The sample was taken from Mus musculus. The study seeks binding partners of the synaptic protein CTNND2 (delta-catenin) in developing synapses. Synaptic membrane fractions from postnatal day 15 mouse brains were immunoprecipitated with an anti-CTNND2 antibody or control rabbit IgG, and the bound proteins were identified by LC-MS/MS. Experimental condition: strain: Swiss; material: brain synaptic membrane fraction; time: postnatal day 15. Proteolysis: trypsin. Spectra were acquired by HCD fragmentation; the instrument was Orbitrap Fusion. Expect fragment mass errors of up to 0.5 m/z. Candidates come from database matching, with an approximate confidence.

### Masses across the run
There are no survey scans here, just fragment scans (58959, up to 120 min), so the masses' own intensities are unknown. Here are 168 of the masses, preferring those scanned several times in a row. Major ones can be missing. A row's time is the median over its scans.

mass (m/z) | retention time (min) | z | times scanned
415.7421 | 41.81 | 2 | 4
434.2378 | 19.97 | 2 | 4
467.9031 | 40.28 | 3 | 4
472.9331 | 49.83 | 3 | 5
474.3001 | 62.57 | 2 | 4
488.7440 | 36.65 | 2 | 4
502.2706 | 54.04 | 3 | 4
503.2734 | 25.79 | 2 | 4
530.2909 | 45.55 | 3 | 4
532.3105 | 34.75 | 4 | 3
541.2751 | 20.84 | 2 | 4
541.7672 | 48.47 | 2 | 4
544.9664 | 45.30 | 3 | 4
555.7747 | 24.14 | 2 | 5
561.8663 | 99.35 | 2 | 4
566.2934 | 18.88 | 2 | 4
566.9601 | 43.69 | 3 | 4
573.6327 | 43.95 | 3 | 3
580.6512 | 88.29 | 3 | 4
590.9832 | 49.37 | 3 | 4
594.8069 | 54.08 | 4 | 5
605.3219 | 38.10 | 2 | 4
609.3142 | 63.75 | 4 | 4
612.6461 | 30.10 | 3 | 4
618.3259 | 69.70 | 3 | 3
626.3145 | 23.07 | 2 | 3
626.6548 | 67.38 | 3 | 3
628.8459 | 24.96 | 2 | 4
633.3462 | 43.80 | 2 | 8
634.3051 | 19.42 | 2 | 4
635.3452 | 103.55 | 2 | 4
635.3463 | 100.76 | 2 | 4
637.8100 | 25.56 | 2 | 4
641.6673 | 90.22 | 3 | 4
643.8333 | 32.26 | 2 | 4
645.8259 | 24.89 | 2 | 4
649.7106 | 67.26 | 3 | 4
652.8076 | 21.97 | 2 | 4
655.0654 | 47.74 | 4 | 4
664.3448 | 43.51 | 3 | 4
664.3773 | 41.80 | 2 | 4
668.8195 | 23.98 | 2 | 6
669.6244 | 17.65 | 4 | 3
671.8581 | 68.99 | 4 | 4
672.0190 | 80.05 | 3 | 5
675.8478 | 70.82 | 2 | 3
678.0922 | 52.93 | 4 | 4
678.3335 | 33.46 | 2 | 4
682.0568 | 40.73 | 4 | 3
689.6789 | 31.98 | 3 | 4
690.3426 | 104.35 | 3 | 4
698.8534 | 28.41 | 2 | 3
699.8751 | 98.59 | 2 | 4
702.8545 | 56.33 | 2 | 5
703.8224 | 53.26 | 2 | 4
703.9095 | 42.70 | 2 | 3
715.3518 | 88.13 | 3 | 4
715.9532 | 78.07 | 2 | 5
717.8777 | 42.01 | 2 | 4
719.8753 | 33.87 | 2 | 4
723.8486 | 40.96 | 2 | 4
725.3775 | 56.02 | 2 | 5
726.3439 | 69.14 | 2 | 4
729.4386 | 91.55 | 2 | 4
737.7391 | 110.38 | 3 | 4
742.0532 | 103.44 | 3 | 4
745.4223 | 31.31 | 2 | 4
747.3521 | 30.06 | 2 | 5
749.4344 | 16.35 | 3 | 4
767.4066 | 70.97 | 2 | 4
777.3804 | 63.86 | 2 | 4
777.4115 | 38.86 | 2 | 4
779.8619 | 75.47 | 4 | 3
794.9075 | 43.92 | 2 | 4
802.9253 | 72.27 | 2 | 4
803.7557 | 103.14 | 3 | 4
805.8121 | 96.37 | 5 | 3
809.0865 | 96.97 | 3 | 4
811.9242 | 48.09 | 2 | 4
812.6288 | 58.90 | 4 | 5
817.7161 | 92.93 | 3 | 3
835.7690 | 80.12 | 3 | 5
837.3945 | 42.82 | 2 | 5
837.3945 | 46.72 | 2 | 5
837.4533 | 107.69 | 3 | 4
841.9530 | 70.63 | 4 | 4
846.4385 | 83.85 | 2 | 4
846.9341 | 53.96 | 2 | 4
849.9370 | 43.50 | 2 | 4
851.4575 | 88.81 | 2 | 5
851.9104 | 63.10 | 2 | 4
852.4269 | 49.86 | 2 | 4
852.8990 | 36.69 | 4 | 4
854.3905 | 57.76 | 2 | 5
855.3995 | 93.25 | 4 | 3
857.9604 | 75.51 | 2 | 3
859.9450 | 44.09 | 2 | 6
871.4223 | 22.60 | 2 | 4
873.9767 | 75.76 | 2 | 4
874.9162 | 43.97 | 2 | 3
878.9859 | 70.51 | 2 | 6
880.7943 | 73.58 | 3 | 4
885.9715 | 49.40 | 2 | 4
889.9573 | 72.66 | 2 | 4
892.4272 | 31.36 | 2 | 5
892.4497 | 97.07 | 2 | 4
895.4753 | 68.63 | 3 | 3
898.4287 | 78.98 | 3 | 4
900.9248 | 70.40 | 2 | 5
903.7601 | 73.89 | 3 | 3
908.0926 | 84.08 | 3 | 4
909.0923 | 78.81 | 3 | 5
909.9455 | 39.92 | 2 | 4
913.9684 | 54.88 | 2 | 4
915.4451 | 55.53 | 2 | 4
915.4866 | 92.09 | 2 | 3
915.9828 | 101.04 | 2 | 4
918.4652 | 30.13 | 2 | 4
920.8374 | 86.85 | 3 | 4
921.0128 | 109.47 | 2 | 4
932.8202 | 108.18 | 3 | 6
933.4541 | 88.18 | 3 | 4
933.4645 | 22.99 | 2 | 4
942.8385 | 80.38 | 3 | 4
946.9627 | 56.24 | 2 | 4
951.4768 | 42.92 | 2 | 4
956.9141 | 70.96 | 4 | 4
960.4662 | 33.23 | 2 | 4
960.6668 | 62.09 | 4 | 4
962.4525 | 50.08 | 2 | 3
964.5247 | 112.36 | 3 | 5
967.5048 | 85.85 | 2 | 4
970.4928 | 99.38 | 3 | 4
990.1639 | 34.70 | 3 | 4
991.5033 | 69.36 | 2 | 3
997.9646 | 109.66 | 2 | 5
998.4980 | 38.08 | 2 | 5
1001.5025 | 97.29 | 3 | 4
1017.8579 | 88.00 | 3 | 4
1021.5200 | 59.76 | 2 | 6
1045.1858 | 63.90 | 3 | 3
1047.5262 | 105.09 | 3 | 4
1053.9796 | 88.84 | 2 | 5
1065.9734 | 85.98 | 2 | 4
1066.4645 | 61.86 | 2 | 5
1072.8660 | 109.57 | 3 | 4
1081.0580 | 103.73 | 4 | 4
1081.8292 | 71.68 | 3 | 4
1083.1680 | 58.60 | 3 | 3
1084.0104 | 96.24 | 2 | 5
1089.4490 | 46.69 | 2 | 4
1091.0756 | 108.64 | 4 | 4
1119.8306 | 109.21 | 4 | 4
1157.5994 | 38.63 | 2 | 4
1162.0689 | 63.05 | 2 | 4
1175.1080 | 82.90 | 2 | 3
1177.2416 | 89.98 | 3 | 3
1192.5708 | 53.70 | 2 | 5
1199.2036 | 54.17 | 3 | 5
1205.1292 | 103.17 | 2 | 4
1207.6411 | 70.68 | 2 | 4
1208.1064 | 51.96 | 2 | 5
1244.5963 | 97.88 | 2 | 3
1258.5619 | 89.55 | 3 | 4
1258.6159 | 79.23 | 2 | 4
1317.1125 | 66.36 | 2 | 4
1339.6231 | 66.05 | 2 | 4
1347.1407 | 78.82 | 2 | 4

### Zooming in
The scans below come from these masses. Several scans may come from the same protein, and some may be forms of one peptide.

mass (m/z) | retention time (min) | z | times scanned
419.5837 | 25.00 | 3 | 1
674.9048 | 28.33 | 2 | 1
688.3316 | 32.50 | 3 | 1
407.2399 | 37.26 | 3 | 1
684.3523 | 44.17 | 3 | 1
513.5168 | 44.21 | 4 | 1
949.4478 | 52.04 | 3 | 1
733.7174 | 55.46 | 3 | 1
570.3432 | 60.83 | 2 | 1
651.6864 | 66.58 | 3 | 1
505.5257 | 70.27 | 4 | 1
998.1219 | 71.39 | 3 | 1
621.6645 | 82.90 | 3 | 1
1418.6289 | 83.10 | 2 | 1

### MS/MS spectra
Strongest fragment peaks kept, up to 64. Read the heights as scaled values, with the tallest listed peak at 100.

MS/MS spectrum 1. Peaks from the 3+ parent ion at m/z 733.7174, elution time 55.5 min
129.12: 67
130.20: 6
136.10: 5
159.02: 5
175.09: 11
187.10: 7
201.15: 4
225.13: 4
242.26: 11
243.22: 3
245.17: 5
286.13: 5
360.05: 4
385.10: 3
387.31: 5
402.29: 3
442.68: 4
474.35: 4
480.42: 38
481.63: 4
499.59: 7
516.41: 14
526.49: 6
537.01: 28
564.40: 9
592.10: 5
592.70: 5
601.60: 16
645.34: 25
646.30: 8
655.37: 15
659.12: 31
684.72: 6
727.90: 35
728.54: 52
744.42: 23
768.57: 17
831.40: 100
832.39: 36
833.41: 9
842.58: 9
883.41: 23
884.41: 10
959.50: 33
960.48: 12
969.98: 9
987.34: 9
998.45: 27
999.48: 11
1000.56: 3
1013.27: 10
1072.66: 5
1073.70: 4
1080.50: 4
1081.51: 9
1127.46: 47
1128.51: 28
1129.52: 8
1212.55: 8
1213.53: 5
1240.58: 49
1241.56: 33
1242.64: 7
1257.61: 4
Candidates:
1. RQQLELDDELKSVENQVR | 99%
Protein: Beclin-1 (Becn1, O88597)
Fragment assignments: 129.12 (a1); 175.09 (y1); 402.29 (y3); 480.42 (y8 2+); 516.41 (y4); 537.01 (y9 2+); 564.40 (b9 2+); 601.60 (y10 2+); 645.34 (y5); 646.30 (y5 13C); 655.37 (b5); 659.12 (y11 2+); 684.72 (b11 2+); 727.90 (prec-H2O 3+); 728.54 (b12 2+); 744.42 (y6); 831.40 (y7); 832.39 (y7 13C); 842.58 (b14 2+); 883.41 (b7); 884.41 (b7 13C); 959.50 (y8); 960.48 (y8 13C); 998.45 (b8); 999.48 (b8 13C); 1013.27 (b17 2+ or y17-H2O 2+); 1072.66 (y9); 1073.70 (y9 13C); 1127.46 (b9); 1128.51 (b9 13C); 1240.58 (b10); 1241.56 (b10 13C)

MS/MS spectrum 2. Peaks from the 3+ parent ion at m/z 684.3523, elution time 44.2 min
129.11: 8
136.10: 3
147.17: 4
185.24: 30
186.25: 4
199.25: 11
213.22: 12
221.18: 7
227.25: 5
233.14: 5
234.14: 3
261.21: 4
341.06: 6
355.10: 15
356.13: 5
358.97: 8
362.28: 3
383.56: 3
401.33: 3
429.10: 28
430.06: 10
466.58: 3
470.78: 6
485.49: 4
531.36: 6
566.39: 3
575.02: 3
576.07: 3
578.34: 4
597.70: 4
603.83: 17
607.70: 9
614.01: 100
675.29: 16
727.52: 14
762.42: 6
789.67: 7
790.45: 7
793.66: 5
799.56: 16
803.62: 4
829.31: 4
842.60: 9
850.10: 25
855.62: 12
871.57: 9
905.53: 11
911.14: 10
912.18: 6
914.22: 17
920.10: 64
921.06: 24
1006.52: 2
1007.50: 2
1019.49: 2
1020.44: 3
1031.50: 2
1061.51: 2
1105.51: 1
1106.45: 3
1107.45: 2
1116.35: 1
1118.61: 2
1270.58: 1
Candidates:
1. LVPYGNHSYLESLTDKSK | 99%
Protein: Beclin-1 (Becn1, O88597)
Fragment assignments: 129.11 (y1-H2O); 136.10 (immonium Y); 147.17 (y1); 185.24 (a2); 213.22 (b2); 341.06 (y9 3+); 362.28 (y3); 578.34 (y5); 614.01 (y16 3+); 871.57 (y15 2+); 911.14 (y16-H2O 2+); 920.10 (y16 2+); 1020.44 (y9); 1031.50 (b9); 1270.58 (y11)

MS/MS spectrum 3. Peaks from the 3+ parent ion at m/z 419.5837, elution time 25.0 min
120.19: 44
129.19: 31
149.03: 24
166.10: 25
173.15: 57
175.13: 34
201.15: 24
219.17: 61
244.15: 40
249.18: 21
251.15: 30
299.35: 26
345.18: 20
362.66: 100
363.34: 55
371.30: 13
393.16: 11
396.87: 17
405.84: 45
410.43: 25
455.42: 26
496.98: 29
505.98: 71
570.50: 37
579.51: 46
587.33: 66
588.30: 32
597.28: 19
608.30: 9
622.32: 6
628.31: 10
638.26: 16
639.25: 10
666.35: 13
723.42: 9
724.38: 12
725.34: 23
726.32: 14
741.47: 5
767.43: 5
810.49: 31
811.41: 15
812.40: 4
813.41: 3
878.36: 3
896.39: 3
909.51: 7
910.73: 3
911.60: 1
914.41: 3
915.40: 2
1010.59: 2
Candidates:
1. VFTVSHIKTPK | 99%
Protein: Synaptic vesicle glycoprotein 2B (Sv2b, Q8BG39)
Fragment assignments: 120.19 (immonium F); 129.19 (y1-H2O); 173.15 (y3 2+); 219.17 (a2); 244.15 (y2); 345.18 (y3); 362.66 (y6 2+); 393.16 (b7 2+); 396.87 (y7-H2O 2+); 405.84 (y7 2+); 455.42 (y8 2+); 496.98 (y9-H2O 2+); 505.98 (y9 2+); 579.51 (y10 2+); 723.42 (y6); 810.49 (y7); 811.41 (y7 13C); 909.51 (y8); 1010.59 (y9)

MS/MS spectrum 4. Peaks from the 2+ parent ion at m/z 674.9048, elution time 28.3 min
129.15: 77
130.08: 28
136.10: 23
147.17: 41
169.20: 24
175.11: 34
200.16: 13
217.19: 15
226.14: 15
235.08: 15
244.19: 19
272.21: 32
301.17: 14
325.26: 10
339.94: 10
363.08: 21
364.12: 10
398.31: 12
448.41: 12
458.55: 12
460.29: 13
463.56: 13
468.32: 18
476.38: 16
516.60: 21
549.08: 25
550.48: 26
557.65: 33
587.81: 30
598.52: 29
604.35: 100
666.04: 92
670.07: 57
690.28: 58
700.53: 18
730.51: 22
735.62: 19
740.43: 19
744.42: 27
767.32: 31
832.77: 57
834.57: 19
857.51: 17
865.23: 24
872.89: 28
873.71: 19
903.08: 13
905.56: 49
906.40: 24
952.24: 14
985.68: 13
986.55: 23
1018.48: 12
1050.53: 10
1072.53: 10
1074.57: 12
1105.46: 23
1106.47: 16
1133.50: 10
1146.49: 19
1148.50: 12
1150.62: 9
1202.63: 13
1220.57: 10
Candidates:
1. YAQIQLDKLKK picked at isotope +1 | 98%
Protein: Beclin-1 (Becn1, O88597)
Fragment assignments: 129.15 (y1-H2O); 147.17 (y1); 217.19 (b2-H2O); 235.08 (b2); 363.08 (b3); 448.41 (a4); 476.38 (b4); 516.60 (y4); 557.65 (y9 2+); 604.35 (b5); 744.42 (y6); 985.68 (y8)

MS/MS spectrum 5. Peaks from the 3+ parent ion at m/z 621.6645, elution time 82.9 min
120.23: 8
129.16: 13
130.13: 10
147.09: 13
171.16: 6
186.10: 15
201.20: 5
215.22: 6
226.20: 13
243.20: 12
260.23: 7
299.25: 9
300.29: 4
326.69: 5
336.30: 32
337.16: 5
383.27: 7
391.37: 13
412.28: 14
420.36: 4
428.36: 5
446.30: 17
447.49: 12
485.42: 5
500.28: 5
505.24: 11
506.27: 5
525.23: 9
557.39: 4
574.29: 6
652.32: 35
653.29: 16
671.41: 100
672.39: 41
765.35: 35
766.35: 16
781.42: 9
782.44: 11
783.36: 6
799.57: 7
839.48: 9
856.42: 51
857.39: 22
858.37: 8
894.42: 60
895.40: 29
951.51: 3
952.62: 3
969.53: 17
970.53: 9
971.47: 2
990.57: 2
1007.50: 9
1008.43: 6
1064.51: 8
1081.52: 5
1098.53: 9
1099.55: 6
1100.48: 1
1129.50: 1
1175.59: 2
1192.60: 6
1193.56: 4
Candidates:
1. KDNFFIELGQPQWLK | 99%
Protein: Sodium/calcium exchanger 2 (Slc8a2, Q8K596)
Fragment assignments: 129.16 (y1-H2O); 147.09 (y1); 226.20 (b2-H2O); 243.20 (y2-NH3); 260.23 (y2); 326.69 (b5 2+); 336.30 (y5 2+); 383.27 (b6 2+); 446.30 (y3); 485.42 (y8 2+); 505.24 (b4); 506.27 (b4 13C); 557.39 (y4-NH3); 574.29 (y4); 652.32 (b5); 653.29 (b5 13C); 671.41 (y5); 672.39 (y5 13C); 765.35 (b6); 766.35 (b6 13C); 781.42 (y6-H2O); 782.44 (y6-NH3); 783.36 (y6-NH3 13C); 799.57 (y6); 856.42 (y7); 857.39 (y7 13C); 894.42 (b7); 895.40 (b7 13C); 969.53 (y8); 970.53 (y8 13C); 990.57 (b8-NH3); 1007.50 (b8); 1008.43 (b8 13C); 1064.51 (b9); 1081.52 (y9-NH3); 1098.53 (y9); 1099.55 (y9 13C); 1175.59 (b10-NH3); 1192.60 (b10); 1193.56 (b10 13C)

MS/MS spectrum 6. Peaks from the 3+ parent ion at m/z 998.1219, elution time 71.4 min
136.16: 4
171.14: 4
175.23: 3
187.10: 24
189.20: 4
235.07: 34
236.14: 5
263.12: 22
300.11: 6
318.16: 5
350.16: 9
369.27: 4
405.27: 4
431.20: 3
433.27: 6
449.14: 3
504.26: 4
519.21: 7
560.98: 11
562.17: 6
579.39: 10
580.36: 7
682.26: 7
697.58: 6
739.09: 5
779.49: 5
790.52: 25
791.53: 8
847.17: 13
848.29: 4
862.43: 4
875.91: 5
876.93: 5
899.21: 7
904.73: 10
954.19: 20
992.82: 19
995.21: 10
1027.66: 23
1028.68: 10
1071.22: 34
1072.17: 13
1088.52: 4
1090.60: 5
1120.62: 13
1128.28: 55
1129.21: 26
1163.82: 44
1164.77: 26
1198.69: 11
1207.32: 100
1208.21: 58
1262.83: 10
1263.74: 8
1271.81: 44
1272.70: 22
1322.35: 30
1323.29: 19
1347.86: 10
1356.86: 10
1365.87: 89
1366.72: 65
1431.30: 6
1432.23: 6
Candidates:
1. MMSTESANSFTLIGEASDGGTMENLSRR | 99%
Protein: Beclin-1 (Becn1, O88597)
Fragment assignments: 175.23 (y1); 235.07 (a2); 263.12 (b2); 350.16 (b3); 433.27 (b4-H2O); 560.98 (y10 2+); 697.58 (y13 2+); 790.52 (y15 2+); 847.17 (y16 2+); 954.19 (y18 2+); 1027.66 (y19 2+); 1071.22 (y20 2+); 1120.62 (y10); 1128.28 (y21 2+); 1163.82 (y22 2+); 1207.32 (y23 2+); 1262.83 (y24-H2O 2+); 1271.81 (y24 2+); 1322.35 (y25 2+); 1356.86 (y26-H2O 2+); 1365.87 (y26 2+); 1431.30 (y27 2+)

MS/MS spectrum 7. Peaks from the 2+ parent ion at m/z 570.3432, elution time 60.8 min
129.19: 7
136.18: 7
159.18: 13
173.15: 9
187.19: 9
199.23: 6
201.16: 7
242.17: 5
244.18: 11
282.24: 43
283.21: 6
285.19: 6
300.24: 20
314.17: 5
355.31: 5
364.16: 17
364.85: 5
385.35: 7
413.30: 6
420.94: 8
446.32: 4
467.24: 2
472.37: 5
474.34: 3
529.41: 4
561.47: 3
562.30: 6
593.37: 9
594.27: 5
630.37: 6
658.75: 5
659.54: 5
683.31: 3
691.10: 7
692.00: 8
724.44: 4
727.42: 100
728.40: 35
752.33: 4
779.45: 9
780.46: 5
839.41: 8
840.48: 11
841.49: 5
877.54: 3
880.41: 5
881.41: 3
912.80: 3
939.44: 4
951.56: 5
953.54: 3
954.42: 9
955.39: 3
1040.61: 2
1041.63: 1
Candidates:
1. VSILPGTPLSR | 99%
Protein: Calcium-activated potassium channel subunit alpha-1 (Kcnma1, Q08460)
Fragment assignments: 159.18 (a2); 187.19 (b2); 244.18 (y2-H2O); 282.24 (b3-H2O); 300.24 (b3); 364.16 (y7 2+); 385.35 (a4); 413.30 (b4); 420.94 (y8 2+); 472.37 (y4); 561.47 (prec-H2O 2+); 630.37 (y6); 727.42 (y7); 728.40 (y7 13C); 840.48 (y8); 841.49 (y8 13C); 953.54 (y9); 1040.61 (y10); 1041.63 (y10 13C)

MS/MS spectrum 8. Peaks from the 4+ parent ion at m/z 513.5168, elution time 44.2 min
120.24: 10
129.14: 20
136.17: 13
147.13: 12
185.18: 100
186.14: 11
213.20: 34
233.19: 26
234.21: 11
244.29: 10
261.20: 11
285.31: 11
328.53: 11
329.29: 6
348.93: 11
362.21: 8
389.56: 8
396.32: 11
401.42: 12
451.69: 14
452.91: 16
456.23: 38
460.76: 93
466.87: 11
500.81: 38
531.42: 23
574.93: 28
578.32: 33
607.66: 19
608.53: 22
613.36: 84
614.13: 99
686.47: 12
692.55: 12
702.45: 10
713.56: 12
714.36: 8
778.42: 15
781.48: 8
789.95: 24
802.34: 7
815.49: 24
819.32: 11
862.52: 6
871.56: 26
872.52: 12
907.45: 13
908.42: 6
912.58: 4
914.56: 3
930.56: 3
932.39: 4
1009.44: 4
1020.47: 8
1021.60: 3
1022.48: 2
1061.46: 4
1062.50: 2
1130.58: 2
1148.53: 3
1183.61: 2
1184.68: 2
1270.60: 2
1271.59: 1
Same neutral mass as scan 2, at another charge and at about the same time. Recurring here: scan 2's b2, y1, y3, y5, y9, y11, y15 2+ and y16 3+.
Candidates:
1. LVPYGNHSYLESLTDKSK | 99%
Protein: Beclin-1 (Becn1, O88597)
Fragment assignments: 129.14 (y1-H2O); 136.17 (immonium Y); 147.13 (y1); 185.18 (a2); 213.20 (b2); 362.21 (y3); 578.32 (y5); 614.13 (y16 3+); 778.42 (y7); 781.48 (b7); 789.95 (y14 2+); 862.52 (y15-H2O 2+); 871.56 (y15 2+); 907.45 (y8); 908.42 (y8 13C); 1020.47 (y9); 1021.60 (y9 13C); 1183.61 (y10); 1270.60 (y11); 1271.59 (y11 13C)

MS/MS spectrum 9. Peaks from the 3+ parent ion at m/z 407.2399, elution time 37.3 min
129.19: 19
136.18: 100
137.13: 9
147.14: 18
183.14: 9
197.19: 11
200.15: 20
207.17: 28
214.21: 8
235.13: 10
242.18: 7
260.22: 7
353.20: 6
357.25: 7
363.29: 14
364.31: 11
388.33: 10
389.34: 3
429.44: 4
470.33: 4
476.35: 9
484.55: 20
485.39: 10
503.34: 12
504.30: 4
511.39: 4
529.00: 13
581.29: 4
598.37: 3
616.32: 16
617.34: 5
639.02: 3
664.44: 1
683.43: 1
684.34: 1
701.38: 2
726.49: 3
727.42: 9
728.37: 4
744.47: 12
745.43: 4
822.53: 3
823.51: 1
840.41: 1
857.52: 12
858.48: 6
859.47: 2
Candidates:
1. YAQIQLDKLK | 99%
Protein: Beclin-1 (Becn1, O88597)
Fragment assignments: 129.19 (y1-H2O); 136.18 (immonium Y); 147.14 (y1); 207.17 (a2); 235.13 (b2); 242.18 (y2-H2O); 260.22 (y2); 363.29 (b3); 388.33 (y3); 389.34 (y3 13C); 429.44 (y7 2+); 476.35 (b4); 484.55 (y8-H2O 2+); 503.34 (y4); 504.30 (y4 13C); 529.00 (y9 2+); 598.37 (y5-H2O); 616.32 (y5); 617.34 (y5 13C); 726.49 (y6-H2O); 727.42 (y6-NH3); 728.37 (y6-NH3 13C); 744.47 (y6); 745.43 (y6 13C); 857.52 (y7); 858.48 (y7 13C)

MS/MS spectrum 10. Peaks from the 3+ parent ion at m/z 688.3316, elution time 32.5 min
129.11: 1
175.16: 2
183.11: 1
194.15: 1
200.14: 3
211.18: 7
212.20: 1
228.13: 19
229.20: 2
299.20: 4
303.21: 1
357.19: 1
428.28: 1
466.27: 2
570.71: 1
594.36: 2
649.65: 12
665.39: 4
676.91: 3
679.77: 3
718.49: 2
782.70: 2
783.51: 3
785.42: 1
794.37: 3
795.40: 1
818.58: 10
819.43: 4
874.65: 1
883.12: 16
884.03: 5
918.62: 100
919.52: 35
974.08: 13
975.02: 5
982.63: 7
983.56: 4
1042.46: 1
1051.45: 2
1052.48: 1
Candidates:
1. VQAEAERLDQEEAQYQR | 99%
Protein: Beclin-1 (Becn1, O88597)
Fragment assignments: 175.16 (y1); 200.14 (a2); 211.18 (b2-NH3); 228.13 (b2); 299.20 (b3); 303.21 (y2); 428.28 (b4); 466.27 (y3); 594.36 (y4); 649.65 (y16-H2O 3+ or y16-NH3 3+); 665.39 (y5); 794.37 (y6); 795.40 (y6 13C); 818.58 (y13 2+); 883.12 (y14 2+); 918.62 (y15 2+); 982.63 (y16 2+); 1051.45 (y8); 1052.48 (y8 13C)

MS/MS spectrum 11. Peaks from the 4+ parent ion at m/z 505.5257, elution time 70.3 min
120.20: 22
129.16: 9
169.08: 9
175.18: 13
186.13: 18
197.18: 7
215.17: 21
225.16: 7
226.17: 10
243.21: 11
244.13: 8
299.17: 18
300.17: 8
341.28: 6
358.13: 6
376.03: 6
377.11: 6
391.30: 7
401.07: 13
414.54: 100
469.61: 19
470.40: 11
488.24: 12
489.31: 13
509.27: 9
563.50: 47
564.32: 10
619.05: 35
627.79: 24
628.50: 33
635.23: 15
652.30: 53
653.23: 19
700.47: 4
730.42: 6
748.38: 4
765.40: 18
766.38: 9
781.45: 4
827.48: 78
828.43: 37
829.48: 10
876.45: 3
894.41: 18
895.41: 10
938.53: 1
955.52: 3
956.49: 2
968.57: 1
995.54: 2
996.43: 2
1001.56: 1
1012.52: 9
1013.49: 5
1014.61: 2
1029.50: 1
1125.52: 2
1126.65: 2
Compared with scan 5, the neutral mass is about 156.10 Da heavier. Shared peaks include scan 5's b5, b6 and b7. Moved by the same mass, divided by the ion's charge: that scan's y4 to 730.42 (y5 here), y5 to 827.48 (y6 here), y5 2+ to 414.54 (y6 2+ here), y6 to 955.52 (y7 here), y7 to 1012.52 (y8 here).
Candidates:
1. KDNFFIELGQPQWLKR | 99%
Protein: Sodium/calcium exchanger 2 (Slc8a2, Q8K596)
Fragment assignments: 120.20 (immonium F); 175.18 (y1); 226.17 (b2-H2O); 341.28 (b3-NH3); 358.13 (b3); 376.03 (y9 3+); 414.54 (y6 2+); 488.24 (b4-NH3); 563.50 (y9 2+); 619.05 (y10-H2O 2+); 627.79 (y10 2+); 635.23 (b5-NH3); 652.30 (b5); 653.23 (b5 13C); 700.47 (b12-H2O 2+); 730.42 (y5); 748.38 (b6-NH3); 765.40 (b6); 766.38 (b6 13C); 827.48 (y6); 828.43 (y6 13C); 876.45 (b7-H2O); 894.41 (b7); 895.41 (b7 13C); 955.52 (y7); 956.49 (y7 13C); 1012.52 (y8); 1013.49 (y8 13C)

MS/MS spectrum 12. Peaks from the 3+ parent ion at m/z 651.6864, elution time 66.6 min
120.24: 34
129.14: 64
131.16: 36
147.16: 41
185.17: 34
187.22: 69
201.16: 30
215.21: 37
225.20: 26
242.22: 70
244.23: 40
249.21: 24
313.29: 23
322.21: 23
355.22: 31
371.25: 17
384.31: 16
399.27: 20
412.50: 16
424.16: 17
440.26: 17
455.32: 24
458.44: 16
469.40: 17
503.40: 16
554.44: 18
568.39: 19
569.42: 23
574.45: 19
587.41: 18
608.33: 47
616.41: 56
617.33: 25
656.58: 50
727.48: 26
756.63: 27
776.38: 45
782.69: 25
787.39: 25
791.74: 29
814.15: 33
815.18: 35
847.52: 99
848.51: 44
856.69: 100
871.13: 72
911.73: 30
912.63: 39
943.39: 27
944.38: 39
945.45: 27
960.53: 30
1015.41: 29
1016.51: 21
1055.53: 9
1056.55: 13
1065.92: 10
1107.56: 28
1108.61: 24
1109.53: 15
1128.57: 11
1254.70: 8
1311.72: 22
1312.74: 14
Candidates:
1. IQEGTLGFFIASDAKEVK | 90%
Protein: Calcium-activated potassium channel subunit alpha-1 (Kcnma1, Q08460)
Fragment assignments: 120.24 (immonium F); 129.14 (y1-H2O); 147.16 (y1); 225.20 (b2-NH3); 242.22 (b2); 371.25 (b3); 503.40 (y4); 574.45 (y5); 656.58 (y12 2+); 776.38 (y7); 847.52 (y8); 848.51 (y8 13C); 856.69 (y16 2+); 911.73 (y17-H2O 2+); 960.53 (y9); 1107.56 (y10); 1108.61 (y10 13C); 1254.70 (y11); 1311.72 (y12); 1312.74 (y12 13C)

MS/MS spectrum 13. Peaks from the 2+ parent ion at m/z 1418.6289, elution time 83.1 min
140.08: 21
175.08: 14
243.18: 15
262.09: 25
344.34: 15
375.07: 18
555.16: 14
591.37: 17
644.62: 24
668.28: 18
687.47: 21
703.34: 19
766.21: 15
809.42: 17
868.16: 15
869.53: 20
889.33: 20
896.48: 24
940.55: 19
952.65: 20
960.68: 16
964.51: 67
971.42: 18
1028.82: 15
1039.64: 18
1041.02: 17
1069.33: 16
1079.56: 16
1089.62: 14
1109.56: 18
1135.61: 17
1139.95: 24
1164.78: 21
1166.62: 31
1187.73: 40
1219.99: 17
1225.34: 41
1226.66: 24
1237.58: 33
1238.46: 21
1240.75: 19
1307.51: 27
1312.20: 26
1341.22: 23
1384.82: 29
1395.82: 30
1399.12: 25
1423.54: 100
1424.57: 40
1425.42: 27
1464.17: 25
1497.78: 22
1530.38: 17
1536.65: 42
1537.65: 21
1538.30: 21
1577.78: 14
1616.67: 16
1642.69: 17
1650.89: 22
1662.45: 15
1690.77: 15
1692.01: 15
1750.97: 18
Candidates:
1. MMSTESANSFTLIGEASDGGTMENLSR | 90%
Protein: Beclin-1 (Becn1, O88597)
Fragment assignments: 175.08 (y1); 262.09 (y2); 375.07 (y3); 964.51 (y9); 1069.33 (b10-NH3); 1079.56 (y10); 1166.62 (y11); 1187.73 (b11); 1237.58 (y12); 1238.46 (y12 13C); 1423.54 (y14); 1424.57 (y14 13C); 1536.65 (y15); 1537.65 (y15 13C); 1750.97 (y17)

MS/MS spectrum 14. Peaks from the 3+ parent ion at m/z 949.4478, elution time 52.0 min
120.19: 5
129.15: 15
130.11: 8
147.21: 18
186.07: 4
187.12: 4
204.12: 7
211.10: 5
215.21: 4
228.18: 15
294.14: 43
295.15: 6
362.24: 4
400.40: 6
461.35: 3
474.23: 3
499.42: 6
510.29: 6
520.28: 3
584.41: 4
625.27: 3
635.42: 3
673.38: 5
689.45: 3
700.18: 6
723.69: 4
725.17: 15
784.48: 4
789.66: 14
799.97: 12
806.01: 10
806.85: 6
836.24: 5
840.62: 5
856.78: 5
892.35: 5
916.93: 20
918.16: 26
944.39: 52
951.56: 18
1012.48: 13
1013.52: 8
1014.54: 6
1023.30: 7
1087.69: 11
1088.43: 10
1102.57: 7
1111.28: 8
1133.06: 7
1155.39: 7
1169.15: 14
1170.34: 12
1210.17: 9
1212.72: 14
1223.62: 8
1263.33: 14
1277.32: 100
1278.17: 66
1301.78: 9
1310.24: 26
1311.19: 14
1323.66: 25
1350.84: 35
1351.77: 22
Compared with scan 10, the neutral mass is about 783.35 Da heavier. The peaks in common include that scan's b2. Shifted by that mass, divided by the ion's charge: scan 10's y13 2+ to 1210.17 (y19 2+ here), y15 2+ to 1310.24 (y21 2+ here).
Candidates:
1. VQAEAERLDQEEAQYQREYSEFK | 99%
Protein: Beclin-1 (Becn1, O88597)
Fragment assignments: 120.19 (immonium F); 129.15 (y1-H2O); 147.21 (y1); 211.10 (b2-NH3); 228.18 (b2); 294.14 (y2); 499.42 (b5); 510.29 (y4); 625.27 (y9 2+); 635.42 (b11 2+); 673.38 (y5); 689.45 (y10 2+); 700.18 (b12 2+); 725.17 (y11 2+); 784.48 (b7); 789.66 (y12 2+); 918.16 (y14 2+); 1012.48 (b9); 1013.52 (b9 13C); 1087.69 (b18 2+); 1169.15 (b19 2+); 1210.17 (y19 2+); 1212.72 (b20 2+); 1277.32 (b21 2+); 1310.24 (y21 2+); 1350.84 (b22 2+)

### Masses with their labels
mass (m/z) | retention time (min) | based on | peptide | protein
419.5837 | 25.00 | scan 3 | VFTVSHIKTPK | Sv2b
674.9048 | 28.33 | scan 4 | YAQIQLDKLKK picked at isotope +1 | Becn1
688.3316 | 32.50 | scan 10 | VQAEAERLDQEEAQYQR | Becn1
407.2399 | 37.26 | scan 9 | YAQIQLDKLK | Becn1
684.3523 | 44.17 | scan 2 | LVPYGNHSYLESLTDKSK | Becn1
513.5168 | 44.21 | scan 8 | LVPYGNHSYLESLTDKSK | Becn1
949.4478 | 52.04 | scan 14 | VQAEAERLDQEEAQYQREYSEFK | Becn1
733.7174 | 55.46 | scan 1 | RQQLELDDELKSVENQVR | Becn1
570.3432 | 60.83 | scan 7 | VSILPGTPLSR | Kcnma1
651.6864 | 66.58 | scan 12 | IQEGTLGFFIASDAKEVK | Kcnma1
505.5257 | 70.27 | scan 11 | KDNFFIELGQPQWLKR | Slc8a2
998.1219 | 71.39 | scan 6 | MMSTESANSFTLIGEASDGGTMENLSRR | Becn1
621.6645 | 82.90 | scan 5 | KDNFFIELGQPQWLK | Slc8a2
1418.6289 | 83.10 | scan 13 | MMSTESANSFTLIGEASDGGTMENLSR | Becn1

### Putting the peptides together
- Scans 1, 2, 4, 6, 8, 9, 10, 13 and 14: 8 peptides of Beclin-1 (Becn1, O88597). These scans cover residues 86-113, 213-264 and 328-345 of its 448 residues.
- Scans 5 and 11: 2 peptides of Sodium/calcium exchanger 2 (Slc8a2, Q8K596). These scans cover residues 604-619 of its 921 residues.
- Scans 7 and 12: 2 peptides of Calcium-activated potassium channel subunit alpha-1 (Kcnma1, Q08460). These scans cover residues 658-675 and 845-855 of its 1209 residues.